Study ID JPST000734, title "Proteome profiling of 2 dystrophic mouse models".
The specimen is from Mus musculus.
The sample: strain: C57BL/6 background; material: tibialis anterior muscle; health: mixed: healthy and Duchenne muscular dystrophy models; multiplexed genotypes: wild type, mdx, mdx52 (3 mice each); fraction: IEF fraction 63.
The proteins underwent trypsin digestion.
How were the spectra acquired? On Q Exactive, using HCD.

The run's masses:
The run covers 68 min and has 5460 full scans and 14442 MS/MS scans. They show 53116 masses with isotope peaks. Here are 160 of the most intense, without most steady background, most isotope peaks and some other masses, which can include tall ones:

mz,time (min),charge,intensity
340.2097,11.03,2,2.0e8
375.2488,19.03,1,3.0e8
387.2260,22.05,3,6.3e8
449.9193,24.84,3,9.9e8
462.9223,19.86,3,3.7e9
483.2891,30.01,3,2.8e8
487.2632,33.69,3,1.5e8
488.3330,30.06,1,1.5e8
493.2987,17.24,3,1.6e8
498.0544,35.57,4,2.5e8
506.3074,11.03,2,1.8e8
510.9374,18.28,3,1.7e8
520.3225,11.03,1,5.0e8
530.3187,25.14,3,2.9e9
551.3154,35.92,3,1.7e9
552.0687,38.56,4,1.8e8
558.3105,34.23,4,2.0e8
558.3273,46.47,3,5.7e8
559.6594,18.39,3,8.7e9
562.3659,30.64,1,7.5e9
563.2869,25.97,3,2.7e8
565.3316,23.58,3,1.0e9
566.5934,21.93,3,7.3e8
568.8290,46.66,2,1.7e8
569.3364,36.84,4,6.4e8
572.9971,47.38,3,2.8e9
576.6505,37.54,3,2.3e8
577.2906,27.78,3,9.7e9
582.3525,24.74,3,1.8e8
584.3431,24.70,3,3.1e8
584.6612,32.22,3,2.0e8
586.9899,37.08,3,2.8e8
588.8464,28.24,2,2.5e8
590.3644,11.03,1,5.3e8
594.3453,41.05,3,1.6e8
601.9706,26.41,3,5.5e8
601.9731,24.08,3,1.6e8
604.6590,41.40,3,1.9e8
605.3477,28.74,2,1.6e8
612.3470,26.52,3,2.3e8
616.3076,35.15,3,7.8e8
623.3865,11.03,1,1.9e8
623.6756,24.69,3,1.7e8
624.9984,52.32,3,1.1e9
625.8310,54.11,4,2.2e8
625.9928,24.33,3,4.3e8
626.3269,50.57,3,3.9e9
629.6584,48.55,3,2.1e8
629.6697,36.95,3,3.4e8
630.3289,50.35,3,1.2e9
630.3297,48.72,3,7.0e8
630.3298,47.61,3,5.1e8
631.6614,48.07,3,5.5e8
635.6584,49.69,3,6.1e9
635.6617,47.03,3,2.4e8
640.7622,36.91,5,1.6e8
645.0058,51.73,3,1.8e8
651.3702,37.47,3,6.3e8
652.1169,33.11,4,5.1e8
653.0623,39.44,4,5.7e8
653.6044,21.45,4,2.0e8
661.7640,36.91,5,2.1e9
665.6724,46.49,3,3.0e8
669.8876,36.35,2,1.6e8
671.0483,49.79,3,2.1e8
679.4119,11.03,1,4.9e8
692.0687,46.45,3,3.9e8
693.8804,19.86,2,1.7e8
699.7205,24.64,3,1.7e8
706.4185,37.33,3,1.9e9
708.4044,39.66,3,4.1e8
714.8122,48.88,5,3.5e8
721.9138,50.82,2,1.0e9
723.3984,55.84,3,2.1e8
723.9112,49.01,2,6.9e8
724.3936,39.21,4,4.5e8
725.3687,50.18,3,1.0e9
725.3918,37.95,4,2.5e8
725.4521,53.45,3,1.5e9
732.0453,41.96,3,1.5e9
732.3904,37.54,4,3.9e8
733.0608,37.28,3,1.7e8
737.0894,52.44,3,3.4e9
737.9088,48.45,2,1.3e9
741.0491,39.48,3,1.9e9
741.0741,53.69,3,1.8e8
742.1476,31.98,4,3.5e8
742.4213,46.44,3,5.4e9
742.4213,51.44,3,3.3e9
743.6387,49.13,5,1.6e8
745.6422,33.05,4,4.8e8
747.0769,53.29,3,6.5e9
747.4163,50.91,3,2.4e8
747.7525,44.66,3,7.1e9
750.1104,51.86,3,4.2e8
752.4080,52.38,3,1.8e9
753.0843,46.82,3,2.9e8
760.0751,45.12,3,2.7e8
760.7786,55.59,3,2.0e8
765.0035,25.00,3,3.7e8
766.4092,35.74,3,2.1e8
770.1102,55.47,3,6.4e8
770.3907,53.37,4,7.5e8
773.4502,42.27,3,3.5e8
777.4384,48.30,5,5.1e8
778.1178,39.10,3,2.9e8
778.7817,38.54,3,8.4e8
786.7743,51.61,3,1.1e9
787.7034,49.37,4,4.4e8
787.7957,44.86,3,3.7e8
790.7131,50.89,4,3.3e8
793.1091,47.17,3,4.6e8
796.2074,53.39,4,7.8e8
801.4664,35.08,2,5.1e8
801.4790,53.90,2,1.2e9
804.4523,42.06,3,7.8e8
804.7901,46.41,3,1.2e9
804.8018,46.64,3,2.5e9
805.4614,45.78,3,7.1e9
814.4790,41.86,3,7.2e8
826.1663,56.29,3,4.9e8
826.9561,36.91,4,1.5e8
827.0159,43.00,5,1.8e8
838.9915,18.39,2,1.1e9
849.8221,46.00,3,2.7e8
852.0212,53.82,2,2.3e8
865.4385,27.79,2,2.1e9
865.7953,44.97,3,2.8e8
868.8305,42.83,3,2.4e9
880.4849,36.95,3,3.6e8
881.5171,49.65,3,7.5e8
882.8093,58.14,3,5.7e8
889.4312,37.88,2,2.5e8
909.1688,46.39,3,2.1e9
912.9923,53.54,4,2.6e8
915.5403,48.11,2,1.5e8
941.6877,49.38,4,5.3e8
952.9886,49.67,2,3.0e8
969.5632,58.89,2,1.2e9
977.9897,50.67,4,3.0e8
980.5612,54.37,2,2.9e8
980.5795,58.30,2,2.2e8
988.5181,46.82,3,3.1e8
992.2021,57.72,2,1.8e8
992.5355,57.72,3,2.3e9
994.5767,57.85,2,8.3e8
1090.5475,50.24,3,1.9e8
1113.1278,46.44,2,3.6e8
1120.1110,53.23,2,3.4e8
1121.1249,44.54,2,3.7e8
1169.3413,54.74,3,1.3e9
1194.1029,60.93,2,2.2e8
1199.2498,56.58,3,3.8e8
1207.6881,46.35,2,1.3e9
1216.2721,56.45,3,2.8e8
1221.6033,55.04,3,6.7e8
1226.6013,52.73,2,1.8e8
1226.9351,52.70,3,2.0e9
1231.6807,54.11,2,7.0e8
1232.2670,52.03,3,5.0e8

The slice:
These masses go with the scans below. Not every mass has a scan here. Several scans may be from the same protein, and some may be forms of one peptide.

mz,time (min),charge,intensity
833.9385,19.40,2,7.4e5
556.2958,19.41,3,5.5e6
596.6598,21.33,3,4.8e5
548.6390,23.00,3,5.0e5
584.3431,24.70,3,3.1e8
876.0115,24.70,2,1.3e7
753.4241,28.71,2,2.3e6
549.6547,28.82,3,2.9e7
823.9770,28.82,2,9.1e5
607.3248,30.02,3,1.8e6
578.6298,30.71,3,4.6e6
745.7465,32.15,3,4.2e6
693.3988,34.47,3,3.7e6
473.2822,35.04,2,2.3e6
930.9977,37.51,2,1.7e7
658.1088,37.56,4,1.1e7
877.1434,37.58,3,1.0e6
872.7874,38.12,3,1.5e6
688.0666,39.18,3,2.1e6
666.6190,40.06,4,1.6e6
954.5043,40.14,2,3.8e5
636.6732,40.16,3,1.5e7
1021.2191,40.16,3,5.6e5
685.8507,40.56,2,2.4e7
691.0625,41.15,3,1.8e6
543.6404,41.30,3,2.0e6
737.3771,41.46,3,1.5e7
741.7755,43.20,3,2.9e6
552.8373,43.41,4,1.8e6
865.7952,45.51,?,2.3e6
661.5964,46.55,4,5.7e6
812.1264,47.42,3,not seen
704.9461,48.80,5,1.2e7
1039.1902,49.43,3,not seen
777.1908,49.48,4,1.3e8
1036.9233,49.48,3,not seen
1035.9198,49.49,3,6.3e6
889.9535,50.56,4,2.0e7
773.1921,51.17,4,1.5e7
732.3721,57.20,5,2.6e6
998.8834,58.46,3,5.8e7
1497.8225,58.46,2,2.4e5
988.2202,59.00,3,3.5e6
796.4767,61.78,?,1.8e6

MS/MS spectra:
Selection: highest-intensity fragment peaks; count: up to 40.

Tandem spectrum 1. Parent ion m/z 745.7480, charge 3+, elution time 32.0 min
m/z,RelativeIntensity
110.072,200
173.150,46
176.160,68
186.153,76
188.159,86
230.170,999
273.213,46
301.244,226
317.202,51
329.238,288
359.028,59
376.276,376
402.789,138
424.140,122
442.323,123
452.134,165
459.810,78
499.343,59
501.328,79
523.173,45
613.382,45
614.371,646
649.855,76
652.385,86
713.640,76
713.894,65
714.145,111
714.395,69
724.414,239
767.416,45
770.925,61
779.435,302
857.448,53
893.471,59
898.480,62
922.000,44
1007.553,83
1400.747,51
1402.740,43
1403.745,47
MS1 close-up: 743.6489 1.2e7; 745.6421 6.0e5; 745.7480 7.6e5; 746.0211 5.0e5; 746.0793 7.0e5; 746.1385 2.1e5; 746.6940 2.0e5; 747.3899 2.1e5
Interpreted peaks: 376.276 (y1), 402.789 (y3(2+)), 459.810 (y4(2+)), 329.238 (b1), 442.323 (b2), 499.343 (b3), 614.371 (b4), 301.244 (a1), 724.414 (prec-64(3+)), 230.170 (tag ion)
Candidate: [TMT6plex]-VLGN[Deamidated]PSNEEM[Oxidation]NAK[TMT6plex]K[TMT6plex]
Assignment confidence: 80%
Next best: [TMT6plex]-VLGN[Deamidated]P[Oxidation]SNEEMNAK[TMT6plex]K[TMT6plex] (confidence 10%)
Localization is not certain.
Protein: Myosin light chain 1/3, skeletal muscle isoform (Myl1, P05977)

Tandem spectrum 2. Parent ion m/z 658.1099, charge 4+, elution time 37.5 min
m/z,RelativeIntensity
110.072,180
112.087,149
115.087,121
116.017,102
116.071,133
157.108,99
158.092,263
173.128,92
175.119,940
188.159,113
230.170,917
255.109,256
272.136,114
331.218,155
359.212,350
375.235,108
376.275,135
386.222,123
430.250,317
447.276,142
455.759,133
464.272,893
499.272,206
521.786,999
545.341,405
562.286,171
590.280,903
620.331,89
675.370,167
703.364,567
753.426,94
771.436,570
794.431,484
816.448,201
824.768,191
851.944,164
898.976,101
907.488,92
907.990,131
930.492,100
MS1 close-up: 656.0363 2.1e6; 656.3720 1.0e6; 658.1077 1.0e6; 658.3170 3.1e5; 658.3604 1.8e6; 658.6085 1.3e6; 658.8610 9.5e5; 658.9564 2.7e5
Interpreted peaks: 175.119 (y1), 375.235 (y3), 545.341 (y5), 771.436 (y7), 386.222 (y7(2+)), 464.272 (y8(2+)), 521.786 (y9(2+)), 907.488 (y14(2+)), 359.212 (b1), 430.250 (b2), 590.280 (b3), 703.364 (b4), 816.448 (b5), 930.492 (b6), 794.431 (b10(2+)), 851.944 (b11(2+)), 620.331 (b12(3+)), 157.108 (y1-18), 158.092 (y1-17), 753.426 (y7-18), 455.759 (y8-17(2+)), 898.976 (y14-17(2+)), 331.218 (a1), 562.286 (a3), 675.370 (a4), 272.136 (internal DR), 112.087 (imm(R-17)), 230.170 (tag ion), 907.990 (y14(2+) M+1)
Candidate: [TMT6plex]-EAC[Carbamidomethyl]IINANK[TMT6plex]DDRPEGLSLR
Assignment confidence: 99%
Protein: Afamin (Afm, O89020)

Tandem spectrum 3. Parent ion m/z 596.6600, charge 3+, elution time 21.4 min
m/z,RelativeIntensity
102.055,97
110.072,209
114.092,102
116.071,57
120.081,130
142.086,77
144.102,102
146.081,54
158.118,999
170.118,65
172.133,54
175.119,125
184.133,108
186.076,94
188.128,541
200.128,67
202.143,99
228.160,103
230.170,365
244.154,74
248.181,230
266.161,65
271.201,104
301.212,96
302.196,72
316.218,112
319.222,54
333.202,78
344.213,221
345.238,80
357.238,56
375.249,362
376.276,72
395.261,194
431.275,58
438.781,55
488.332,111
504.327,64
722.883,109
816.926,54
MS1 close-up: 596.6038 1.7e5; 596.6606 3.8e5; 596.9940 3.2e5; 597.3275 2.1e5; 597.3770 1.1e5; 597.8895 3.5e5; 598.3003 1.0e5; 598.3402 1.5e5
Interpreted peaks: 175.119 (y1), 395.261 (y5(2+)), 722.883 (y11(2+)), 344.213 (b1), 316.218 (a1), 102.055 (imm(E)), 230.170 (tag ion)
Candidate: [TMT6plex]-NPQGEEDSK[TMT6plex]LGR
Assignment confidence: 90%
Protein: Cytosolic phospholipase A2 epsilon (Pla2g4e, Q50L42)

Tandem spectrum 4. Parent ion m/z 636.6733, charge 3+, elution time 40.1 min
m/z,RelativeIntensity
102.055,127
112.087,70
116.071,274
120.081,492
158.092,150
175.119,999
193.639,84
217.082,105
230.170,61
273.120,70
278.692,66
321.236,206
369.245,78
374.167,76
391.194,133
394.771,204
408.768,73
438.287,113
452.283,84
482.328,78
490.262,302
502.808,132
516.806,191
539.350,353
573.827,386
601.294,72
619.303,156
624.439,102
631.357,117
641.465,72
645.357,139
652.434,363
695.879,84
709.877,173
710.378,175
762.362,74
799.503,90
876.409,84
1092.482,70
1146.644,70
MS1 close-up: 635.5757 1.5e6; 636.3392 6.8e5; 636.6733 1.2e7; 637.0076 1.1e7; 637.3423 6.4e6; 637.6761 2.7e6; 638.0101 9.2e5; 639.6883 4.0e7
Interpreted peaks: 175.119 (y1), 391.194 (y3), 490.262 (y4), 619.303 (y5), 762.362 (y6), 876.409 (y7), 1092.482 (y9), 193.639 (b1(2+)), 278.692 (b3(2+)), 408.768 (b5(2+)), 452.283 (b6(2+)), 516.806 (b7(2+)), 1146.644 (b8), 573.827 (b8(2+)), 645.357 (b9(2+)), 709.877 (b10(2+)), 158.092 (y1-17), 273.120 (y2-17), 374.167 (y3-17), 601.294 (y5-18), 482.328 (b2-17), 539.350 (b3-17), 652.434 (b4-17), 799.503 (b5-17), 217.082 (internal SE), 102.055 (imm(E)), 112.087 (imm(R-17)), 120.081 (imm(F)), 230.170 (tag ion), 710.378 (b10(2+) M+1)
Candidate: [TMT6plex]-RIGIFSENE[Methyl]EVTDR
Assignment confidence: 90%
Protein: Sarcoplasmic/endoplasmic reticulum calcium ATPase 1 (Atp2a1, Q8R429)

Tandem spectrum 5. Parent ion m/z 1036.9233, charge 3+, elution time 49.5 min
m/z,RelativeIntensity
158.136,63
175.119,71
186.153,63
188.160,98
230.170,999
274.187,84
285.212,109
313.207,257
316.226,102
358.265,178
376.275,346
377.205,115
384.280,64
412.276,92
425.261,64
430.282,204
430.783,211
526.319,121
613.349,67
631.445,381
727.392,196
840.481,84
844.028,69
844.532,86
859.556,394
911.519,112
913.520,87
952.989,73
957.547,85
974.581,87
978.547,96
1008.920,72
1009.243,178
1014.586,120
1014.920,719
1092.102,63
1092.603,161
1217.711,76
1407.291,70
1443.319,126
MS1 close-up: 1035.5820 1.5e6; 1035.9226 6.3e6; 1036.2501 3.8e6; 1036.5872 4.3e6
Interpreted peaks: 376.275 (y1), 631.445 (y3), 316.226 (y3(2+)), 859.556 (y5), 430.282 (y5(2+)), 974.581 (y6), 844.028 (y10(2+)), 377.205 (b1), 358.265 (y1-18), 957.547 (y6-17), 412.276 (b2-64), 526.319 (b3-64), 613.349 (b4-64), 727.392 (b5-64), 840.481 (b6-64), 911.519 (b7-64), 1014.586 (prec-64(3+)), 230.170 (tag ion), 430.783 (y5(2+) M+1), 844.532 (y10(2+) M+1), 1014.920 (prec-64(3+) M+1)
Candidate: [TMT6plex]-M[Oxidation]VNSNLASVEELK[TMT6plex]EIDVEVRK[TMT6plex] via the M+3 peak
Assignment confidence: 90%
Protein: Pyruvate dehydrogenase E1 component subunit alpha, somatic form, mitochondrial (Pdha1, P35486)

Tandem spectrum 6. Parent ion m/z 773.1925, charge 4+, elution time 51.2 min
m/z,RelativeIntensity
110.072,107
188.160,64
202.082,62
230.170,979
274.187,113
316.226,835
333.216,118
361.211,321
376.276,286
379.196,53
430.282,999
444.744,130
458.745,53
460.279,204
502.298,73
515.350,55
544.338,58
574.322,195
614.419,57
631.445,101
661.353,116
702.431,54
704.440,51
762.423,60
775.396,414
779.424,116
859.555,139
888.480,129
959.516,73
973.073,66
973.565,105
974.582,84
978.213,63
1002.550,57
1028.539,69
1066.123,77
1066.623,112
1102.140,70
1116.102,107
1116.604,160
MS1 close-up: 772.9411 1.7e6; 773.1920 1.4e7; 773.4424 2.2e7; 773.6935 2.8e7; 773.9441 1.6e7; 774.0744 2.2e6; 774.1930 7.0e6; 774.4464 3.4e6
Interpreted peaks: 376.276 (y1), 631.445 (y3), 316.226 (y3(2+)), 859.555 (y5), 430.282 (y5(2+)), 974.582 (y6), 544.338 (y7(2+)), 973.073 (y12(2+)), 1066.123 (y14(2+)), 361.211 (b1), 460.279 (b2), 574.322 (b3), 661.353 (b4), 775.396 (b5), 888.480 (b6), 959.516 (b7), 1116.102 (b16(2+)), 515.350 (y2-17), 614.419 (y3-17), 1028.539 (b8-18), 333.216 (a1), 202.082 (internal NS), 230.170 (tag ion), 1066.623 (y14(2+) M+1), 1116.604 (b16(2+) M+1)
Candidate: [TMT6plex]-MVNSNLASVEELK[TMT6plex]EIDVEVRK[TMT6plex]
Assignment confidence: 99%
Protein: Pyruvate dehydrogenase E1 component subunit alpha, somatic form, mitochondrial (Pdha1, P35486)

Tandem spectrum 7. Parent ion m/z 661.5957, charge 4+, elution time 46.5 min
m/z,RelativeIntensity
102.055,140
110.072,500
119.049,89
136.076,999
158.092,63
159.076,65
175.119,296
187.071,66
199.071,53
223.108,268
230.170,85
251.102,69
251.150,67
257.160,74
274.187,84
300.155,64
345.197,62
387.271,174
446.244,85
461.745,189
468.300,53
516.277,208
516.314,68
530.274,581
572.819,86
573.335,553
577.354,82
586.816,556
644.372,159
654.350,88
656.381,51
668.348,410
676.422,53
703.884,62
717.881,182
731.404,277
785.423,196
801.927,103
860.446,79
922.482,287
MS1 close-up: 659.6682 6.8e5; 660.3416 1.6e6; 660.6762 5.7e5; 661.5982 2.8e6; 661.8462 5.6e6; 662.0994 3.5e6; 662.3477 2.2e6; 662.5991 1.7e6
Interpreted peaks: 175.119 (y1), 274.187 (y2), 387.271 (y3), 516.314 (y4), 573.335 (y5), 644.372 (y6), 731.404 (y7), 860.446 (y8), 345.197 (b1), 446.244 (b2), 656.381 (b4), 785.423 (b5), 922.482 (b6), 461.745 (b6(2+)), 530.274 (b7(2+)), 586.816 (b8(2+)), 668.348 (b9(2+)), 717.881 (b10(2+)), 158.092 (y1-17), 257.160 (y2-17), 801.927 (b12-18(2+)), 159.076 (internal SA), 187.071 (internal GE), 223.108 (internal SY-28), 251.102 (internal SY), 251.150 (internal HL), 300.155 (internal GEI), 102.055 (imm(E)), 110.072 (imm(H)), 136.076 (imm(Y)), 230.170 (tag ion)
Candidate: [TMT6plex]-DTPLEHHLYVVSYESAGEIVR
Assignment confidence: 99%
Protein: Dipeptidyl peptidase 9 (Dpp9, Q8BVG4)

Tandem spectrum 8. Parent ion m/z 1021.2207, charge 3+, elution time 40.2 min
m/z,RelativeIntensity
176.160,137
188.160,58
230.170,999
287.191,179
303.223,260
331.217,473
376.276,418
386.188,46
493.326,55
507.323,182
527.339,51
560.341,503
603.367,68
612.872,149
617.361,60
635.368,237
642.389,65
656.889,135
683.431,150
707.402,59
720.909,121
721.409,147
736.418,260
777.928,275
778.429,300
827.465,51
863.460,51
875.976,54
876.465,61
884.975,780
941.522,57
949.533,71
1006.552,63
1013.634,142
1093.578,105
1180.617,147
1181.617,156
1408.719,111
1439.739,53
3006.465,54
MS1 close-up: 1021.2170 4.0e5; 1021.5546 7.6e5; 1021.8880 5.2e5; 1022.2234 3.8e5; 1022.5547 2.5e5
Interpreted peaks: 376.276 (y1), 635.368 (y3), 736.418 (y4), 949.533 (y7), 1006.552 (y8), 1093.578 (y9), 1180.617 (y10), 1408.719 (y12), 331.217 (b1), 527.339 (b3), 1013.634 (b5), 507.323 (b5(2+)), 612.872 (b7(2+)), 720.909 (b9(2+)), 777.928 (b10(2+)), 827.465 (b11(2+)), 884.975 (b12(2+)), 941.522 (b13(2+)), 560.341 (y2-18), 617.361 (y3-18), 875.976 (b12-18(2+)), 876.465 (b12-17(2+)), 303.223 (a1), 683.431 (internal PVK[TMT6plex]E), 230.170 (tag ion), 721.409 (b9(2+) M+1), 778.429 (b10(2+) M+1), 1181.617 (y10 M+1)
Candidate: [TMT6plex]-TPVK[TMT6plex]EPNSENVDISSGGGVTGW[Oxidation]K[TMT6plex]
Assignment confidence: 75%
Protein: Ras-related protein Rab-10 (Rab10, P61027), if the peptide is right

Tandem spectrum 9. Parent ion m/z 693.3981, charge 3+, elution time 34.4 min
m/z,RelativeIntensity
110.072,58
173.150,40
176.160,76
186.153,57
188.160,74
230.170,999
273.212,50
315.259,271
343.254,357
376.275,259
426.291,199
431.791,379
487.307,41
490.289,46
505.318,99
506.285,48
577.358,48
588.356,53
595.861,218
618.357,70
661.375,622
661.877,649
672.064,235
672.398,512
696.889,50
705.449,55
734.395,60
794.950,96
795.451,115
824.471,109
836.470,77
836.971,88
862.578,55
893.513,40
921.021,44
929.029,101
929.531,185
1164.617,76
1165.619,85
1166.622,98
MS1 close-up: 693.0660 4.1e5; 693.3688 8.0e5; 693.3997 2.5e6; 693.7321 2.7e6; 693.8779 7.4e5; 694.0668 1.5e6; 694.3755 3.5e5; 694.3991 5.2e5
Interpreted peaks: 376.275 (y1), 505.318 (y2), 862.578 (y3), 431.791 (y3(2+)), 595.861 (y6(2+)), 696.889 (y8(2+)), 794.950 (y10(2+)), 343.254 (b1), 490.289 (b2), 487.307 (y2-18), 426.291 (b2-64), 824.471 (b6-64), 315.259 (a1), 672.064 (prec-64(3+)), 230.170 (tag ion), 672.398 (prec-64(3+) M+1), 795.451 (y10(2+) M+1)
Candidate: [TMT6plex]-LM[Oxidation]PVSDVNDK[TMT6plex]EK[TMT6plex]
Assignment confidence: 99%
Protein: Amidophosphoribosyltransferase (Ppat, Q8CIH9)

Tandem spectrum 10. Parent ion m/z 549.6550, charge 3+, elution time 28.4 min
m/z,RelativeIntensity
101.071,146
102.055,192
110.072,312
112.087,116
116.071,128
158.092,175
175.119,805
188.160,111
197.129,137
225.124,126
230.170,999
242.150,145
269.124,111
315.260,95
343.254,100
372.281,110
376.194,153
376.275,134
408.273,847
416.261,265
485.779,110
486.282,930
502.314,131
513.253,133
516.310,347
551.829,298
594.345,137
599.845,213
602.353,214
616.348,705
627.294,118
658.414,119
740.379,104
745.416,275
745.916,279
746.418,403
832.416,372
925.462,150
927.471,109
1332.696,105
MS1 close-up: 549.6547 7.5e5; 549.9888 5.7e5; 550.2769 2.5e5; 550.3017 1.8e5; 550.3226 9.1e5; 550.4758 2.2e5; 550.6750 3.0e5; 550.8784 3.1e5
Interpreted peaks: 175.119 (y1), 416.261 (y3), 832.416 (y7), 343.254 (b1), 408.273 (b3(2+)), 516.310 (b5(2+)), 551.829 (b6(2+)), 158.092 (y1-17), 315.260 (a1), 101.071 (imm(Q)), 102.055 (imm(E)), 112.087 (imm(R-17)), 230.170 (tag ion)
Candidate: [TMT6plex]-LK[TMT6plex]DSEAELQR
Assignment confidence: 99%
Protein: Septin-7 (Septin7, O55131)

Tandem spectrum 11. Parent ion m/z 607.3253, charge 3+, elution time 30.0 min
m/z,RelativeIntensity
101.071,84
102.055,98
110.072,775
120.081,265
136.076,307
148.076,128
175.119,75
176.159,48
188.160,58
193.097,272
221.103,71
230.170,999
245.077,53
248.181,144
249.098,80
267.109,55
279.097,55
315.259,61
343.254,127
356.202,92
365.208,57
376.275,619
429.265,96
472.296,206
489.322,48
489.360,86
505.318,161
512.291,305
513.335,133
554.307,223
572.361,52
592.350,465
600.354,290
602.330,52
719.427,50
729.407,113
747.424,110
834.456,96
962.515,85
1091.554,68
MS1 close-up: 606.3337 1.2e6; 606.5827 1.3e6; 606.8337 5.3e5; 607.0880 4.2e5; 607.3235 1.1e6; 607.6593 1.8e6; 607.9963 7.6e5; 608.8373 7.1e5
Interpreted peaks: 376.275 (y1), 505.318 (y2), 592.350 (y3), 729.407 (y4), 365.208 (y4(2+)), 343.254 (b1), 472.296 (b2), 600.354 (b3), 747.424 (b4), 834.456 (b5), 962.515 (b6), 1091.554 (b7), 356.202 (y4-18(2+)), 315.259 (a1), 572.361 (a3), 719.427 (a4), 249.098 (internal EH-18), 267.109 (internal EH), 101.071 (imm(Q)), 102.055 (imm(E)), 110.072 (imm(H)), 120.081 (imm(F)), 230.170 (tag ion)
Candidate: [TMT6plex]-IEQFSQEHSEK[TMT6plex]
Assignment confidence: 99%
Protein: CWF19-like protein 2 (Cwf19l2, Q8BG79)

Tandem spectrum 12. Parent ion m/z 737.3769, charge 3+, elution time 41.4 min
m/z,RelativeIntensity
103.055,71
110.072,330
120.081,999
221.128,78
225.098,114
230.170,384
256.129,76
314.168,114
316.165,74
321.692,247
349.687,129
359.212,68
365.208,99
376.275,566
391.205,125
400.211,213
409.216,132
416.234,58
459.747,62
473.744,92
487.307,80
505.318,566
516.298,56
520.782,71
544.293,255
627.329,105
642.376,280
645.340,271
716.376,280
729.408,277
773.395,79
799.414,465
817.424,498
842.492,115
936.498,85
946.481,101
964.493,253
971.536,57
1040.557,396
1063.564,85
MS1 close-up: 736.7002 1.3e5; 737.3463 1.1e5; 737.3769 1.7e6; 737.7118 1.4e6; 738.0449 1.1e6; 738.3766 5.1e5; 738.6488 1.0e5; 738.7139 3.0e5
Interpreted peaks: 376.275 (y1), 516.298 (b3), 799.414 (b6), 230.170 (tag ion)
Candidate: [TMT6plex]-QASPGEQEDVTVM[Oxidation]DTK[TMT6plex] via the M+1 peak
Assignment confidence: 45%
Protein: Inositol 1,4,5-trisphosphate-gated calcium channel ITPR2 (Itpr2, Q9Z329), if the peptide is right

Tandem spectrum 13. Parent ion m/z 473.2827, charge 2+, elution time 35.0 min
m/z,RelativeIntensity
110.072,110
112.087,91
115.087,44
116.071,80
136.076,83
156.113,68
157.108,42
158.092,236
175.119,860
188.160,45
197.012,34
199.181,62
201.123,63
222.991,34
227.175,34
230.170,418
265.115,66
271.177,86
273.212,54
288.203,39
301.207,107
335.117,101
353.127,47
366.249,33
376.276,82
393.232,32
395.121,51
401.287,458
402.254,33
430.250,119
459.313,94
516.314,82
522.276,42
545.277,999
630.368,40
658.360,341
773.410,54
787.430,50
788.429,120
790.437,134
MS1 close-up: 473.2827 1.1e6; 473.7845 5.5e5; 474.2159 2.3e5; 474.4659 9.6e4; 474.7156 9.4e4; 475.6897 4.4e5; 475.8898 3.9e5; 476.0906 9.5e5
Interpreted peaks: no ion series assigned
Candidate: no reliable match

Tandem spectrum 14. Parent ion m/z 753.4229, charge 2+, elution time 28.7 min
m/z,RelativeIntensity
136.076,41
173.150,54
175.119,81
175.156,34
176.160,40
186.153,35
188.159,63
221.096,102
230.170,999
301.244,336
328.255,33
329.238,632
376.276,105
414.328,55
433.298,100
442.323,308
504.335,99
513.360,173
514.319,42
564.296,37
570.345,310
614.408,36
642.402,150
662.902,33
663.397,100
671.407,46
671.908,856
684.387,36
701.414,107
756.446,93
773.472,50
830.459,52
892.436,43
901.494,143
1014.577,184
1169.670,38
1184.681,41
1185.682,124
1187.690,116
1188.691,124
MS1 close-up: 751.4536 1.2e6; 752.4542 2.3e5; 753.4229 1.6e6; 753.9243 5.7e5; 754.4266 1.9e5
Interpreted peaks: no ion series assigned
Candidate: not identified

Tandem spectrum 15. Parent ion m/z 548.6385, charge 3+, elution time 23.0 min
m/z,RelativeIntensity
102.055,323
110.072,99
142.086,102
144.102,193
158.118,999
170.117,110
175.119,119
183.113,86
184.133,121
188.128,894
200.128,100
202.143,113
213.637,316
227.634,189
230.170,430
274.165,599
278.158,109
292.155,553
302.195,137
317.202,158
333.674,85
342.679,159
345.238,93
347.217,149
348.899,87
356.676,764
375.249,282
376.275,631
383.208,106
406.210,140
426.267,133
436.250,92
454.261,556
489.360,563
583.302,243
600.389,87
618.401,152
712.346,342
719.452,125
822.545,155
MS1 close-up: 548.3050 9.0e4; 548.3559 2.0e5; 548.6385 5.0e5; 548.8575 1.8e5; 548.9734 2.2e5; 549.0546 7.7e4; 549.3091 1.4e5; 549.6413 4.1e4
Interpreted peaks: 376.275 (y1), 489.360 (y2), 618.401 (y3), 719.452 (y4), 317.202 (b1), 454.261 (b2), 227.634 (b2(2+)), 583.302 (b3), 292.155 (b3(2+)), 712.346 (b4), 356.676 (b4(2+)), 406.210 (b5(2+)), 600.389 (y3-18), 436.250 (b2-18), 426.267 (a2), 102.055 (imm(E)), 110.072 (imm(H)), 230.170 (tag ion)
Candidate: [TMT6plex]-SHEEVNTELK[TMT6plex]
Assignment confidence: 99%
Protein: Integrator complex subunit 6 (Ints6, Q6PCM2)

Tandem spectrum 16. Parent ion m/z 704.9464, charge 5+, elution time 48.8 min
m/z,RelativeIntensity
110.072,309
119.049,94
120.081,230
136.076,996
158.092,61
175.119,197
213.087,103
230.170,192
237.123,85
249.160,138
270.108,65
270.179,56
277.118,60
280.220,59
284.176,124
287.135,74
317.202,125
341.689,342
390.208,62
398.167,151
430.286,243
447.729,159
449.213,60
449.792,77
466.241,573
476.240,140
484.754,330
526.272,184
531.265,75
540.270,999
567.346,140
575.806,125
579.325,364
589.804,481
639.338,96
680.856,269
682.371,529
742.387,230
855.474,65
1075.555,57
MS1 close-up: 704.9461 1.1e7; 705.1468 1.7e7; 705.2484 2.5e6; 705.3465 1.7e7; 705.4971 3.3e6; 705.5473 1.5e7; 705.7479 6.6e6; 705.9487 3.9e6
Interpreted peaks: 175.119 (y1), 466.241 (y4), 579.325 (y5), 742.387 (y6), 855.474 (y7), 1075.555 (y9), 317.202 (b1), 430.286 (b2), 567.346 (b3), 284.176 (b3(2+)), 682.371 (b4), 341.689 (b4(2+)), 447.729 (b6(2+)), 476.240 (b7(2+)), 540.270 (b8(2+)), 589.804 (b9(2+)), 639.338 (b10(2+)), 158.092 (y1-17), 449.213 (y4-17), 531.265 (b8-18(2+)), 680.856 (b11-18(2+)), 213.087 (internal DP), 270.108 (internal PDG), 398.167 (internal PDGQ), 110.072 (imm(H)), 120.081 (imm(F)), 136.076 (imm(Y)), 230.170 (tag ion)
Candidate: [TMT6plex]-SLHDPDGQVVTYVSEAHEHDGYLYLGSFR
Assignment confidence: 99%
Protein: Adipocyte plasma membrane-associated protein (Apmap, Q9D7N9)

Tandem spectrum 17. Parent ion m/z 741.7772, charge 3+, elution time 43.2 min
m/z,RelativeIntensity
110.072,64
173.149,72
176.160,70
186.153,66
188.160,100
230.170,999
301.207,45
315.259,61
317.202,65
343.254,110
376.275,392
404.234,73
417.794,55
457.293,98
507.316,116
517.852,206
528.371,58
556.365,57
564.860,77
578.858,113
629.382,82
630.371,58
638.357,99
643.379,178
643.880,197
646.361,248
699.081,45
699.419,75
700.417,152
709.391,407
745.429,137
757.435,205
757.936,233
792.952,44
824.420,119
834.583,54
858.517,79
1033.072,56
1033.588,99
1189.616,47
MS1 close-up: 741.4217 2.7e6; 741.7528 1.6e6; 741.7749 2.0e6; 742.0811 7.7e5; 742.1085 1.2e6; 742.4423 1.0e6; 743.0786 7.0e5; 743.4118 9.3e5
Interpreted peaks: 376.275 (y1), 834.583 (y3), 417.794 (y3(2+)), 517.852 (y5(2+)), 317.202 (b1), 404.234 (b2), 646.361 (b4), 745.429 (b5), 858.517 (b6), 1189.616 (b9), 230.170 (tag ion)
Candidate: [TMT6plex]-SSLEVLSEDTVTK[TMT6plex]K[TMT6plex]
Assignment confidence: 90%
Protein: Nascent polypeptide-associated complex subunit alpha, muscle-specific form (Naca, P70670)

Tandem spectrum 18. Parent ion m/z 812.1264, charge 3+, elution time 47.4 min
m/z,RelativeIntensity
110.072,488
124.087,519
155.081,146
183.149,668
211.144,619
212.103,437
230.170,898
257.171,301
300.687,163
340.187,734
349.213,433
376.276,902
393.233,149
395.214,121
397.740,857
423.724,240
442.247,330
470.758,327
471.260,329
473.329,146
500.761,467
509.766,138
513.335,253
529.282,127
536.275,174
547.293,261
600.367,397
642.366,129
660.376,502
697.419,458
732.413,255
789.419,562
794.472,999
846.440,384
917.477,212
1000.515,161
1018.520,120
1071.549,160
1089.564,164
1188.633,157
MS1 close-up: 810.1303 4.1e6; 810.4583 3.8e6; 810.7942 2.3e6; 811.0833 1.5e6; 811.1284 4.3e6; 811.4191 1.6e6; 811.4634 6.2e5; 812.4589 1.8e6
Interpreted peaks: 376.276 (y1), 513.335 (y2), 257.171 (y2(2+)), 600.367 (y3), 300.687 (y3(2+)), 697.419 (y4), 349.213 (y4(2+)), 794.472 (y5), 397.740 (y5(2+)), 547.293 (b3), 660.376 (b4), 789.419 (b5), 846.440 (b6), 917.477 (b7), 1018.520 (b8), 1089.564 (b9), 1188.633 (b10), 442.247 (b2-18), 529.282 (b3-18), 642.366 (b4-18), 1000.515 (b8-18), 1071.549 (b9-18), 183.149 (internal PL-28), 211.144 (internal PL), 340.187 (internal PLE), 110.072 (imm(H)), 230.170 (tag ion)
Candidate: [TMT6plex]-ETSLEGATAVPLEIPPSHK[TMT6plex]
Assignment confidence: 99%
Protein: Nascent polypeptide-associated complex subunit alpha, muscle-specific form (Naca, P70670)

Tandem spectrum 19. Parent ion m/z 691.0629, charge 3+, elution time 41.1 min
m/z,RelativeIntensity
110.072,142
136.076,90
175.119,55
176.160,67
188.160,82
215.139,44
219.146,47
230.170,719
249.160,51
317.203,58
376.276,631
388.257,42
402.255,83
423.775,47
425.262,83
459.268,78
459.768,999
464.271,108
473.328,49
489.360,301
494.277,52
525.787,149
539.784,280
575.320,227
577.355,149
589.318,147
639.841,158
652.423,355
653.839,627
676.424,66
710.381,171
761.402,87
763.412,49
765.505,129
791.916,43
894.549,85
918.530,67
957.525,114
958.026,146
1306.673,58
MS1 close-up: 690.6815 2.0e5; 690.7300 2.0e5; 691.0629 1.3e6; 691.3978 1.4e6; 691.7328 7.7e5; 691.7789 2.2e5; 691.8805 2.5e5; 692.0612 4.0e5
Interpreted peaks: 376.276 (y1), 489.360 (y2), 652.423 (y3), 765.505 (y4), 894.549 (y5), 317.203 (b1), 402.255 (b3(2+)), 918.530 (b4), 459.768 (b4(2+)), 539.784 (b5(2+)), 589.318 (b6(2+)), 1306.673 (b7), 653.839 (b7(2+)), 710.381 (b8(2+)), 791.916 (b9(2+)), 136.076 (imm(Y)), 230.170 (tag ion)
Candidate: [TMT6plex]-SK[TMT6plex]EDC[Carbamidomethyl]VEIYIK[TMT6plex]
Assignment confidence: 99%
Protein: L-selectin (Sell, P18337)

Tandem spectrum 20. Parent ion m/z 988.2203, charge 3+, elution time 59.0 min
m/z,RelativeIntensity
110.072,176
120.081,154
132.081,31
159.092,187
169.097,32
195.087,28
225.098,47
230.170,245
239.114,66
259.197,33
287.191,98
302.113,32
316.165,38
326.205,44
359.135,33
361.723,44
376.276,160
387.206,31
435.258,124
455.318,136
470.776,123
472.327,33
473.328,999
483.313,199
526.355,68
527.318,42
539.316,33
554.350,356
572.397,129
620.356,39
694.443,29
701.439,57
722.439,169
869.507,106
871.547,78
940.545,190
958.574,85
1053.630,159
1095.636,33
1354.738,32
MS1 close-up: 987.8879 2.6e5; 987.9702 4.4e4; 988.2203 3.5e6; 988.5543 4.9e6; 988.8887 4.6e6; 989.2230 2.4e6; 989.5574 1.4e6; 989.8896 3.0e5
Interpreted peaks: 376.276 (y1), 473.328 (y2), 572.397 (y3), 701.439 (y4), 871.547 (y6), 958.574 (y7), 1095.636 (y8), 287.191 (b1), 483.313 (b3), 554.350 (b4), 722.439 (b6), 869.507 (b7), 940.545 (b8), 1053.630 (b9), 1354.738 (b11), 539.316 (y8-18(2+)), 259.197 (a1), 455.318 (a3), 526.355 (a4), 694.443 (a6), 169.097 (internal AP), 225.098 (internal HS), 239.114 (internal TH), 302.113 (internal WD), 316.165 (internal PAF), 359.135 (internal WDG), 110.072 (imm(H)), 120.081 (imm(F)), 159.092 (imm(W)), 230.170 (tag ion)
Candidate: [TMT6plex]-GPVAPAFALWDGELLTHSGLEVPK[TMT6plex]
Assignment confidence: 99%
Protein: SPRY domain-containing protein 4 (Spryd4, Q91WK1)

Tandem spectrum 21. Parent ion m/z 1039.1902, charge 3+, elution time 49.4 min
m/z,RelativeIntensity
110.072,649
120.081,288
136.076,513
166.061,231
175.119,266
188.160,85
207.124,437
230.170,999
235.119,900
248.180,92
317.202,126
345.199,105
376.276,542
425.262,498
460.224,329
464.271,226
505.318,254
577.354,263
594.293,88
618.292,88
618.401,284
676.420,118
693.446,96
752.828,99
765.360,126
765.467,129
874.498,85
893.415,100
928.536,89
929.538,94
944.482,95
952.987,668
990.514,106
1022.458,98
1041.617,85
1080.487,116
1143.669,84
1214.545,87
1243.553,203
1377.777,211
Interpreted peaks: 376.276 (y1), 505.318 (y2), 618.401 (y3), 765.467 (y4), 928.536 (y5), 1041.617 (y6), 345.199 (b1), 460.224 (b2), 618.292 (b4), 765.360 (b5), 893.415 (b6), 1022.458 (b7), 317.202 (a1), 110.072 (imm(H)), 120.081 (imm(F)), 136.076 (imm(Y)), 230.170 (tag ion), 929.538 (y5 M+1)
Candidate: [TMT6plex]-DDTGFQEGYPYPHPHTLYFLEK[TMT6plex] via the M+3 peak
Assignment confidence: 99%
Protein: Large ribosomal subunit protein mL37 (Mrpl37, Q921S7)

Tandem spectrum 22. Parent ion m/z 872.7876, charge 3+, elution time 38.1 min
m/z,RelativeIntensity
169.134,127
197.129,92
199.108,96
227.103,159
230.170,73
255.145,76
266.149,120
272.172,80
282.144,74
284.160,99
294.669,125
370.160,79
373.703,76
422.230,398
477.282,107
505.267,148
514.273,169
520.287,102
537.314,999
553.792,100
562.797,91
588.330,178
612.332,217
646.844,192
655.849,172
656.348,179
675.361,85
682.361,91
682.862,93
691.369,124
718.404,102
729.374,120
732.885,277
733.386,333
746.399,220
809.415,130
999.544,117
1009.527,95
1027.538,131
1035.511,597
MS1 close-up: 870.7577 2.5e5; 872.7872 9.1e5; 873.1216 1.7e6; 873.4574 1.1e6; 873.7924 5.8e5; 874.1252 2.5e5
Interpreted peaks: 272.172 (y2), 537.314 (y5), 809.415 (y7), 1035.511 (y9), 588.330 (b3), 294.669 (b3(2+)), 675.361 (b4), 746.399 (b5), 373.703 (b5(2+)), 422.230 (b6(2+)), 1027.538 (b8), 514.273 (b8(2+)), 562.797 (b9(2+)), 612.332 (b10(2+)), 655.849 (b11(2+)), 691.369 (b12(2+)), 255.145 (y2-17), 520.287 (y5-17), 729.374 (b5-17), 1009.527 (b8-18), 505.267 (b8-18(2+)), 553.792 (b9-18(2+)), 646.844 (b11-18(2+)), 682.361 (b12-18(2+)), 732.885 (b13-18(2+)), 718.404 (a5), 999.544 (a8), 169.134 (internal PV-28), 197.129 (internal PV), 199.108 (internal PE-28), 227.103 (internal PE), 266.149 (internal APP), 282.144 (internal PPS), 284.160 (internal SPV), 370.160 (internal PEE[Methyl]), 230.170 (tag ion), 656.348 (b11(2+) M+1), 682.862 (b12-18(2+) M+1), 733.386 (b13-18(2+) M+1)
Candidate: [TMT6plex]-RSDSAPPSPVSATVPEE[Methyl]EPPAPR
Assignment confidence: 45%
Next best: [TMT6plex]-RSDSAPPSPVSATVPEEE[Methyl]PPAPR (confidence 45%)
Localization is not certain.
Protein: Junctophilin-2 (Jph2, Q9ET78)

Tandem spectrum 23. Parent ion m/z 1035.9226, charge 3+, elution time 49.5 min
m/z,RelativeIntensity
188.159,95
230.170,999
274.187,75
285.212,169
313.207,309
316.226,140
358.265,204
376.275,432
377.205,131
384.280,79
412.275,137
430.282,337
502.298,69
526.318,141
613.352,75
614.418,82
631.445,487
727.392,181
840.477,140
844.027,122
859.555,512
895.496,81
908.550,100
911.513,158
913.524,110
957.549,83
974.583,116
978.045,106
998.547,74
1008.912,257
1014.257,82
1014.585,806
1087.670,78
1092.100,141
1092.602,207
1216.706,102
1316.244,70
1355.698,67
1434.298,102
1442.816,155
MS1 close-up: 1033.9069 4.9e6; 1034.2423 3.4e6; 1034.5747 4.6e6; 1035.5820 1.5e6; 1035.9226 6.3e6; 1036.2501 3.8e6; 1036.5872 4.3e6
Against scan 6, the neutral mass is about 16.01 Da heavier. Shared peaks include that scan's y1, y3, y3(2+), y5, y5(2+) and y6. Moved by the same mass: scan 6's b1 to 377.205.
Interpreted peaks: 376.275 (y1), 631.445 (y3), 316.226 (y3(2+)), 859.555 (y5), 430.282 (y5(2+)), 974.583 (y6), 1087.670 (y7), 1216.706 (y8), 844.027 (y10(2+)), 908.550 (y11(2+)), 377.205 (b1), 358.265 (y1-18), 614.418 (y3-17), 957.549 (y6-17), 412.275 (b2-64), 526.318 (b3-64), 613.352 (b4-64), 727.392 (b5-64), 840.477 (b6-64), 911.513 (b7-64), 998.547 (b8-64), 1355.698 (b11-64), 1014.585 (prec-64(3+)), 230.170 (tag ion)
Candidate: [TMT6plex]-M[Oxidation]VNSNLASVEELK[TMT6plex]EIDVEVRK[TMT6plex]
Assignment confidence: 90%
Protein: Pyruvate dehydrogenase E1 component subunit alpha, somatic form, mitochondrial (Pdha1, P35486)

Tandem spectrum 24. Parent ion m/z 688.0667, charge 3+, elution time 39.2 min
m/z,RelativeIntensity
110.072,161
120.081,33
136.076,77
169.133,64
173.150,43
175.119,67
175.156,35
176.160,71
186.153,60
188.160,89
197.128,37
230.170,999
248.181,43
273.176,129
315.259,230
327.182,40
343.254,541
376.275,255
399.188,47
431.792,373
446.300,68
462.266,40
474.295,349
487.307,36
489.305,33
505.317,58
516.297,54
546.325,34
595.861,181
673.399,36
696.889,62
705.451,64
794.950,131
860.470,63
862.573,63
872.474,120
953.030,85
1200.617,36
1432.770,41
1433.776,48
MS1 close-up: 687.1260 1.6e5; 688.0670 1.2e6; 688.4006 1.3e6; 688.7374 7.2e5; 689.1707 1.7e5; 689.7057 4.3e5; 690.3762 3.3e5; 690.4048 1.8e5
Relative to scan 9, this peptide measures about 15.99 Da lighter. Recurring here: scan 9's b1, y1, y2, y3, y3(2+), y6(2+), y8(2+) and y10(2+). Moved by the same mass: scan 9's b2 to 474.295.
Interpreted peaks: 376.275 (y1), 505.317 (y2), 862.573 (y3), 431.792 (y3(2+)), 489.305 (y4(2+)), 546.325 (y5(2+)), 595.861 (y6(2+)), 696.889 (y8(2+)), 794.950 (y10(2+)), 860.470 (y11(2+)), 343.254 (b1), 474.295 (b2), 872.474 (b6), 1200.617 (b9), 487.307 (y2-18), 315.259 (a1), 446.300 (a2), 169.133 (internal PV-28), 197.128 (internal PV), 399.188 (internal PVSD), 230.170 (tag ion)
Candidate: [TMT6plex]-LMPVSDVNDK[TMT6plex]EK[TMT6plex]
Assignment confidence: 99%
Protein: Amidophosphoribosyltransferase (Ppat, Q8CIH9)

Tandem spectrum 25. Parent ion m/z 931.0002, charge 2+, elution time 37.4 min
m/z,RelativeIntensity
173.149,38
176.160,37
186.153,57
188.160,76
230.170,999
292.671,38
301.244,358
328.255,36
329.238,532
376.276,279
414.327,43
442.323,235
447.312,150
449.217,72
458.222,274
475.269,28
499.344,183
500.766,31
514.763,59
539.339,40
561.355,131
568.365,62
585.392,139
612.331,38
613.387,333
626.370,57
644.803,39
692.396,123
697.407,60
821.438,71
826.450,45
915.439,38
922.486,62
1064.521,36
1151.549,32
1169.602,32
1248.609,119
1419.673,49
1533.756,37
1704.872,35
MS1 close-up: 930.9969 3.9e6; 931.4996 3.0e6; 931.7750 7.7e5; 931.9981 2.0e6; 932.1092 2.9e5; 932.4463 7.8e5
Interpreted peaks: 376.276 (y1), 447.312 (y2), 561.355 (y3), 692.396 (y4), 821.438 (y5), 1064.521 (y7), 1151.549 (y8), 1248.609 (y9), 1419.673 (y11), 329.238 (b1), 442.323 (b2), 499.344 (b3), 613.387 (b4), 1169.602 (b9), 301.244 (a1), 414.327 (a2), 585.392 (a4), 922.486 (prec-17(2+)), 230.170 (tag ion)
Candidate: [TMT6plex]-VLGNPSNEEMNAK[TMT6plex]
Assignment confidence: 99%
Protein: Myosin light chain 1/3, skeletal muscle isoform (Myl1, P05977)

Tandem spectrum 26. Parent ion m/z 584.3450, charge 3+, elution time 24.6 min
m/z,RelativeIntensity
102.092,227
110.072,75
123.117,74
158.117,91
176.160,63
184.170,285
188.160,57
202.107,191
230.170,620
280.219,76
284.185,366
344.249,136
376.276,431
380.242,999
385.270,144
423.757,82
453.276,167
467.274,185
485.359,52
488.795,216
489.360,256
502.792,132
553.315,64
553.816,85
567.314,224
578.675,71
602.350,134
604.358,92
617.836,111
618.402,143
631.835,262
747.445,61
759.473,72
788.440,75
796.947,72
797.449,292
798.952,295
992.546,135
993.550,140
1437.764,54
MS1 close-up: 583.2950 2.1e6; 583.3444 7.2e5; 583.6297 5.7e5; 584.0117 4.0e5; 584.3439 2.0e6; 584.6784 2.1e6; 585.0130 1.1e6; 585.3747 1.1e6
Interpreted peaks: 376.276 (y1), 489.360 (y2), 618.402 (y3), 747.445 (y4), 992.546 (y7), 759.473 (b3), 380.242 (b3(2+)), 423.757 (b4(2+)), 467.274 (b5(2+)), 502.792 (b6(2+)), 567.314 (b7(2+)), 631.835 (b8(2+)), 230.170 (tag ion), 993.550 (y7 M+1)
Candidate: [TMT6plex]-K[TMT6plex]GDSSAEELK[TMT6plex]
Assignment confidence: 99%
Protein: Large ribosomal subunit protein eL13 (Rpl13, P47963)

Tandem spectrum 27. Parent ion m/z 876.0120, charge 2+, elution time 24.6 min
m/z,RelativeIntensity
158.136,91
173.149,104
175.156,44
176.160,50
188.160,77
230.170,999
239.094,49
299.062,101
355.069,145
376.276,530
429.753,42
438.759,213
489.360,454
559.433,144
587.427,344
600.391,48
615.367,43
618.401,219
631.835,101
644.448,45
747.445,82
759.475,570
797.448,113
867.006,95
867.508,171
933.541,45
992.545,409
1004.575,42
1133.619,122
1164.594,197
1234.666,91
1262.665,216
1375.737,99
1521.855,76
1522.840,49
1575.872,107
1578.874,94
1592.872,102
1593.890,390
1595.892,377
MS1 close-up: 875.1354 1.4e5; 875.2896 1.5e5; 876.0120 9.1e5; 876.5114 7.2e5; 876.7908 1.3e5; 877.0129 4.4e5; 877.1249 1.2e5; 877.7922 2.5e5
Same neutral mass as scan 26, at another charge and at about the same time. Shared peaks include that scan's b3, b8(2+), y1, y2, y3, y4 and y7.
Interpreted peaks: 376.276 (y1), 489.360 (y2), 618.401 (y3), 747.445 (y4), 992.545 (y7), 1164.594 (y9), 587.427 (b1), 644.448 (b2), 759.475 (b3), 933.541 (b5), 1004.575 (b6), 1133.619 (b7), 1262.665 (b8), 631.835 (b8(2+)), 1375.737 (b9), 600.391 (y3-18), 559.433 (a1), 1234.666 (a8), 867.006 (prec-18(2+)), 230.170 (tag ion), 867.508 (prec-18(2+) M+1)
Candidate: [TMT6plex]-K[TMT6plex]GDSSAEELK[TMT6plex]
Assignment confidence: 99%
Protein: Large ribosomal subunit protein eL13 (Rpl13, P47963)

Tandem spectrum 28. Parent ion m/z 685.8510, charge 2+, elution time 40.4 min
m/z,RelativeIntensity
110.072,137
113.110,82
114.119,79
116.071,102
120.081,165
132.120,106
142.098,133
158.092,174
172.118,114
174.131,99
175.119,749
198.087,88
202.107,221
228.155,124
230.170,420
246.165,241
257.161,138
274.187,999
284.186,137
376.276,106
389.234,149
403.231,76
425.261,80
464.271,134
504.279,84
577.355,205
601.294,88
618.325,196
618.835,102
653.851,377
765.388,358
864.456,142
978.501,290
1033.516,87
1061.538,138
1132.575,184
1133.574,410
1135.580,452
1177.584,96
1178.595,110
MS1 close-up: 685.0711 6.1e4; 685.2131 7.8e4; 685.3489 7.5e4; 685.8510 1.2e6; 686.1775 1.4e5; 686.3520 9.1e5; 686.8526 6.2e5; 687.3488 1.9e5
Interpreted peaks: 175.119 (y1), 274.187 (y2), 403.231 (y3), 504.279 (y4), 618.325 (y5), 765.388 (y6), 864.456 (y7), 978.501 (y8), 158.092 (y1-17), 257.161 (y2-17), 601.294 (y5-17), 120.081 (imm(F)), 230.170 (tag ion)
Candidate: [TMT6plex]-M[Dioxidation]NVFNTEVR
Assignment confidence: 90%
Protein: Sarcoplasmic/endoplasmic reticulum calcium ATPase 1 (Atp2a1, Q8R429)

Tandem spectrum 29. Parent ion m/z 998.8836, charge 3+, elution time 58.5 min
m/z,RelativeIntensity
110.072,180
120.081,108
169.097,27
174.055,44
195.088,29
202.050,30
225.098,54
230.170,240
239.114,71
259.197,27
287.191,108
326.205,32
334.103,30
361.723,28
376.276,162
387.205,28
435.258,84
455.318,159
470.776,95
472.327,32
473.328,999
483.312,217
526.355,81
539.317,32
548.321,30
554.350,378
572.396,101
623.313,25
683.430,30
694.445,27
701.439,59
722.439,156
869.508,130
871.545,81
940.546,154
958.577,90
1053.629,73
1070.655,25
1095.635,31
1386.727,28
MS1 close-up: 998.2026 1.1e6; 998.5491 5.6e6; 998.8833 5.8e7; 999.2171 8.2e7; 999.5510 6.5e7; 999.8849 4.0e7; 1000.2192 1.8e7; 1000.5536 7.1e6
Against scan 20, the neutral mass is about 31.99 Da heavier. Shared peaks include that scan's b9, y1, y2, y3, y4, y6, y7 and y8. Moved by the same mass: that scan's b11 to 1386.727.
Interpreted peaks: 376.276 (y1), 473.328 (y2), 572.396 (y3), 701.439 (y4), 871.545 (y6), 958.577 (y7), 1095.635 (y8), 548.321 (y8(2+)), 287.191 (b1), 483.312 (b3), 554.350 (b4), 722.439 (b6), 869.508 (b7), 940.546 (b8), 1053.629 (b9), 1386.727 (b11), 683.430 (y4-18), 539.317 (y8-18(2+)), 259.197 (a1), 455.318 (a3), 526.355 (a4), 694.445 (a6), 169.097 (internal AP), 225.098 (internal HS), 239.114 (internal TH), 334.103 (internal W[Dioxidation]D), 387.205 (internal APAF), 110.072 (imm(H)), 120.081 (imm(F)), 230.170 (tag ion)
Candidate: [TMT6plex]-GPVAPAFALW[Dioxidation]DGELLTHSGLEVPK[TMT6plex]
Assignment confidence: 85%
Protein: SPRY domain-containing protein 4 (Spryd4, Q91WK1)

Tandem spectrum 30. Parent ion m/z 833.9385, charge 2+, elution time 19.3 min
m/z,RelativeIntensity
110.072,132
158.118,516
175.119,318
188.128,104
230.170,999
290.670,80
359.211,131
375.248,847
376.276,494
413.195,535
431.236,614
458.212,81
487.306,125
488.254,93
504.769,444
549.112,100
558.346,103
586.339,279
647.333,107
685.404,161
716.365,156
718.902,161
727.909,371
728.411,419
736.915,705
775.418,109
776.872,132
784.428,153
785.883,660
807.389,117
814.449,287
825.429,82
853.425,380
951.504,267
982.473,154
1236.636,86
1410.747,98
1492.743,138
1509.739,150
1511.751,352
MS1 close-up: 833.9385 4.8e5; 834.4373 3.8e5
Interpreted peaks: 175.119 (y1), 431.236 (y4), 716.365 (y7), 853.425 (y8), 982.473 (y9), 586.339 (b2), 685.404 (b3), 814.449 (b4), 951.504 (b5), 504.769 (b6(2+)), 1236.636 (b8), 647.333 (b9(2+)), 1492.743 (b11), 558.346 (a2), 825.429 (prec-17(2+)), 110.072 (imm(H)), 230.170 (tag ion)
Candidate: [TMT6plex]-QK[Succinyl]VEHGVEGAQR
Assignment confidence: 85%
Protein: Junctophilin-2 (Jph2, Q9ET78)

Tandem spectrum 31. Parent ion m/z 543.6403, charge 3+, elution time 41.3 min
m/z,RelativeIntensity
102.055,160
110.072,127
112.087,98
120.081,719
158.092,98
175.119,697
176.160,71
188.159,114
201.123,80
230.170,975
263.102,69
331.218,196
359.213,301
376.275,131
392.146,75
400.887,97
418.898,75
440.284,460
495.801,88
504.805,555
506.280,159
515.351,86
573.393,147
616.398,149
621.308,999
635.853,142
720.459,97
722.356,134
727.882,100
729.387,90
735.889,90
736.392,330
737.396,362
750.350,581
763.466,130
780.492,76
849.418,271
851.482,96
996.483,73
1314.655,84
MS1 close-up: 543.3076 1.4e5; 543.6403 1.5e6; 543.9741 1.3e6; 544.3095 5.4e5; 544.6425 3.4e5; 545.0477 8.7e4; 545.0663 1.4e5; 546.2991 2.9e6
Interpreted peaks: 175.119 (y1), 780.492 (y4), 440.284 (y5(2+)), 504.805 (y6(2+)), 635.853 (y8(2+)), 359.213 (b1), 506.280 (b2), 621.308 (b3), 750.350 (b4), 849.418 (b5), 996.483 (b6), 158.092 (y1-17), 515.351 (y2-17), 616.398 (y3-17), 763.466 (y4-17), 495.801 (y6-18(2+)), 331.218 (a1), 722.356 (a4), 263.102 (internal FD), 392.146 (internal FDE), 102.055 (imm(E)), 112.087 (imm(R-17)), 120.081 (imm(F)), 230.170 (tag ion)
Candidate: [TMT6plex]-EFDEVFTK[TMT6plex]R
Assignment confidence: 99%
Protein: Coiled-coil domain-containing protein 117 (Ccdc117, Q6PB51)

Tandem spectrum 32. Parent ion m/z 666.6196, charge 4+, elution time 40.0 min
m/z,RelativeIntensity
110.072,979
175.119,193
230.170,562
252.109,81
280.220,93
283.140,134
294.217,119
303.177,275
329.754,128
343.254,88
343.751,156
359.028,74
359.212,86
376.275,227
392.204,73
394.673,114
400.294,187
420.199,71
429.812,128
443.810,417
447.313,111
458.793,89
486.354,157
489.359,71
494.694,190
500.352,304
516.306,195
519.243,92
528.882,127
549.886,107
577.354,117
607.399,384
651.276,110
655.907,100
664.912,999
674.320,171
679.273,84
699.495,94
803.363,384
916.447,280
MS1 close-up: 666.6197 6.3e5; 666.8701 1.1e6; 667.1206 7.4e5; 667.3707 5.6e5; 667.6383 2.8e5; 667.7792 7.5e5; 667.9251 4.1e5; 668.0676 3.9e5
Interpreted peaks: 175.119 (y1), 303.177 (y2), 674.320 (y5), 803.363 (y6), 916.447 (y7), 294.217 (b1(2+)), 343.751 (b2(2+)), 400.294 (b3(2+)), 443.810 (b4(2+)), 500.352 (b5(2+)), 549.886 (b6(2+)), 607.399 (b7(2+)), 664.912 (b8(2+)), 655.907 (b8-18(2+)), 252.109 (internal NH), 283.140 (internal PAN), 420.199 (internal PANH), 110.072 (imm(H)), 230.170 (tag ion)
Candidate: [TMT6plex]-K[TMT6plex]VLSLVDDPANHIENQEQR
Assignment confidence: 99%
Protein: Large ribosomal subunit protein mL37 (Mrpl37, Q921S7)

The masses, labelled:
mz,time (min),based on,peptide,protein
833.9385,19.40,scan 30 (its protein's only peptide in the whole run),[TMT6plex]-QK[Succinyl]VEHGVEGAQR,Jph2 (rests on one peptide)
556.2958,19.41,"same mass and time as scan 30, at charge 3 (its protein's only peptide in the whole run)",[TMT6plex]-QK[Succinyl]VEHGVEGAQR,Jph2 (rests on one peptide)
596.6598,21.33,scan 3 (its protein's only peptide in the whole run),[TMT6plex]-NPQGEEDSK[TMT6plex]LGR,Pla2g4e (rests on one peptide)
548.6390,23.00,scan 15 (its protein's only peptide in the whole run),[TMT6plex]-SHEEVNTELK[TMT6plex],Ints6 (rests on one peptide)
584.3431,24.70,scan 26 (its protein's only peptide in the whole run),[TMT6plex]-K[TMT6plex]GDSSAEELK[TMT6plex],Rpl13 (rests on one peptide)
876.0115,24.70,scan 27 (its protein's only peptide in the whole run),[TMT6plex]-K[TMT6plex]GDSSAEELK[TMT6plex],Rpl13 (rests on one peptide)
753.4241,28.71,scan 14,unknown,-
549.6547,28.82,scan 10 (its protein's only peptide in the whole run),[TMT6plex]-LK[TMT6plex]DSEAELQR,Septin7 (rests on one peptide)
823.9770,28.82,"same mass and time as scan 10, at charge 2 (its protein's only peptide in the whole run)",[TMT6plex]-LK[TMT6plex]DSEAELQR,Septin7 (rests on one peptide)
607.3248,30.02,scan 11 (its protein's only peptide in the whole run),[TMT6plex]-IEQFSQEHSEK[TMT6plex],Cwf19l2 (rests on one peptide)
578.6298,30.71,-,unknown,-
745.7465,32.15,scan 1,[TMT6plex]-VLGN[Deamidated]PSNEEM[Oxidation]NAK[TMT6plex]K[TMT6plex] (site uncertain),Myl1
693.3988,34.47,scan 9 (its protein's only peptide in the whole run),[TMT6plex]-LM[Oxidation]PVSDVNDK[TMT6plex]EK[TMT6plex],Ppat (rests on one peptide)
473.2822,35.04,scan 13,unknown,-
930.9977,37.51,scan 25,[TMT6plex]-VLGNPSNEEMNAK[TMT6plex],Myl1
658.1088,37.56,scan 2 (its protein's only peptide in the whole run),[TMT6plex]-EAC[Carbamidomethyl]IINANK[TMT6plex]DDRPEGLSLR,Afm (rests on one peptide)
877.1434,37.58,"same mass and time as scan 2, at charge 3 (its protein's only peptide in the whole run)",[TMT6plex]-EAC[Carbamidomethyl]IINANK[TMT6plex]DDRPEGLSLR,Afm (rests on one peptide)
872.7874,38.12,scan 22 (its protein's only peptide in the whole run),[TMT6plex]-RSDSAPPSPVSATVPEE[Methyl]EPPAPR (site uncertain),Jph2 (rests on one peptide)
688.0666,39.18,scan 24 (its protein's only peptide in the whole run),[TMT6plex]-LMPVSDVNDK[TMT6plex]EK[TMT6plex],Ppat (rests on one peptide)
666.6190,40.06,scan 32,[TMT6plex]-K[TMT6plex]VLSLVDDPANHIENQEQR,Mrpl37
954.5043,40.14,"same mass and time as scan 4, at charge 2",[TMT6plex]-RIGIFSENE[Methyl]EVTDR,Atp2a1
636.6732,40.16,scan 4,[TMT6plex]-RIGIFSENE[Methyl]EVTDR,Atp2a1
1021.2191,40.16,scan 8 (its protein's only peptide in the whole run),[TMT6plex]-TPVK[TMT6plex]EPNSENVDISSGGGVTGW[Oxidation]K[TMT6plex] (uncertain),"Rab10, if the peptide is right (rests on one peptide)"
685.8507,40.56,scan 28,[TMT6plex]-M[Dioxidation]NVFNTEVR,Atp2a1
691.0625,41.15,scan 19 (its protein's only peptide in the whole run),[TMT6plex]-SK[TMT6plex]EDC[Carbamidomethyl]VEIYIK[TMT6plex],Sell (rests on one peptide)
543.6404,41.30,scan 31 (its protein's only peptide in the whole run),[TMT6plex]-EFDEVFTK[TMT6plex]R,Ccdc117 (rests on one peptide)
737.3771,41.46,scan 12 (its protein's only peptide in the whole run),[TMT6plex]-QASPGEQEDVTVM[Oxidation]DTK[TMT6plex] via the M+1 peak (only a guess),"Itpr2, if the peptide is right (rests on one peptide)"
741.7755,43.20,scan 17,[TMT6plex]-SSLEVLSEDTVTK[TMT6plex]K[TMT6plex],Naca
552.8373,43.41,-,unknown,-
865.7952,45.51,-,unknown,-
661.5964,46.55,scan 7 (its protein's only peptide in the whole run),[TMT6plex]-DTPLEHHLYVVSYESAGEIVR,Dpp9 (rests on one peptide)
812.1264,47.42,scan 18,[TMT6plex]-ETSLEGATAVPLEIPPSHK[TMT6plex],Naca
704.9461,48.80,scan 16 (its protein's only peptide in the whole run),[TMT6plex]-SLHDPDGQVVTYVSEAHEHDGYLYLGSFR,Apmap (rests on one peptide)
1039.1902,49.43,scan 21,[TMT6plex]-DDTGFQEGYPYPHPHTLYFLEK[TMT6plex] via the M+3 peak,Mrpl37
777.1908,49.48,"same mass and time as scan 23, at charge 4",[TMT6plex]-M[Oxidation]VNSNLASVEELK[TMT6plex]EIDVEVRK[TMT6plex],Pdha1
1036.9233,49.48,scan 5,[TMT6plex]-M[Oxidation]VNSNLASVEELK[TMT6plex]EIDVEVRK[TMT6plex] via the M+3 peak,Pdha1
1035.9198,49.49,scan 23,[TMT6plex]-M[Oxidation]VNSNLASVEELK[TMT6plex]EIDVEVRK[TMT6plex],Pdha1
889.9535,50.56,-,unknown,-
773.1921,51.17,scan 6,[TMT6plex]-MVNSNLASVEELK[TMT6plex]EIDVEVRK[TMT6plex],Pdha1
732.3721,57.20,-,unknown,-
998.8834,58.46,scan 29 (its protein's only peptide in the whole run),[TMT6plex]-GPVAPAFALW[Dioxidation]DGELLTHSGLEVPK[TMT6plex],Spryd4 (rests on one peptide)
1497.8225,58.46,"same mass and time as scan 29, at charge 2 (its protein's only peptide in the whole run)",[TMT6plex]-GPVAPAFALW[Dioxidation]DGELLTHSGLEVPK[TMT6plex],Spryd4 (rests on one peptide)
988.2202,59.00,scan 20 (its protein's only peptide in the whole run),[TMT6plex]-GPVAPAFALWDGELLTHSGLEVPK[TMT6plex],Spryd4 (rests on one peptide)
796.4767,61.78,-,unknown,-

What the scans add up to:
- Scans 1 and 25: 2 peptides of Myosin light chain 1/3, skeletal muscle isoform (Myl1, P05977). These scans cover residues 88-101 of its 188 residues.
- Scans 4 and 28: 2 peptides of Sarcoplasmic/endoplasmic reticulum calcium ATPase 1 (Atp2a1, Q8R429). These scans cover residues 452-460 and 638-651 of its 994 residues.
- Scans 17 and 18: 2 peptides of Nascent polypeptide-associated complex subunit alpha, muscle-specific form (Naca, P70670). These scans cover residues 526-539 and 1444-1462 of its 2187 residues.
- Scans 21 and 32: 2 peptides of Large ribosomal subunit protein mL37 (Mrpl37, Q921S7). These scans cover residues 135-153 and 275-296 of its 423 residues.
- Scans 22 and 30: 2 peptides of Junctophilin-2 (Jph2, Q9ET78). These scans cover residues 358-369 and 590-612 of its 696 residues.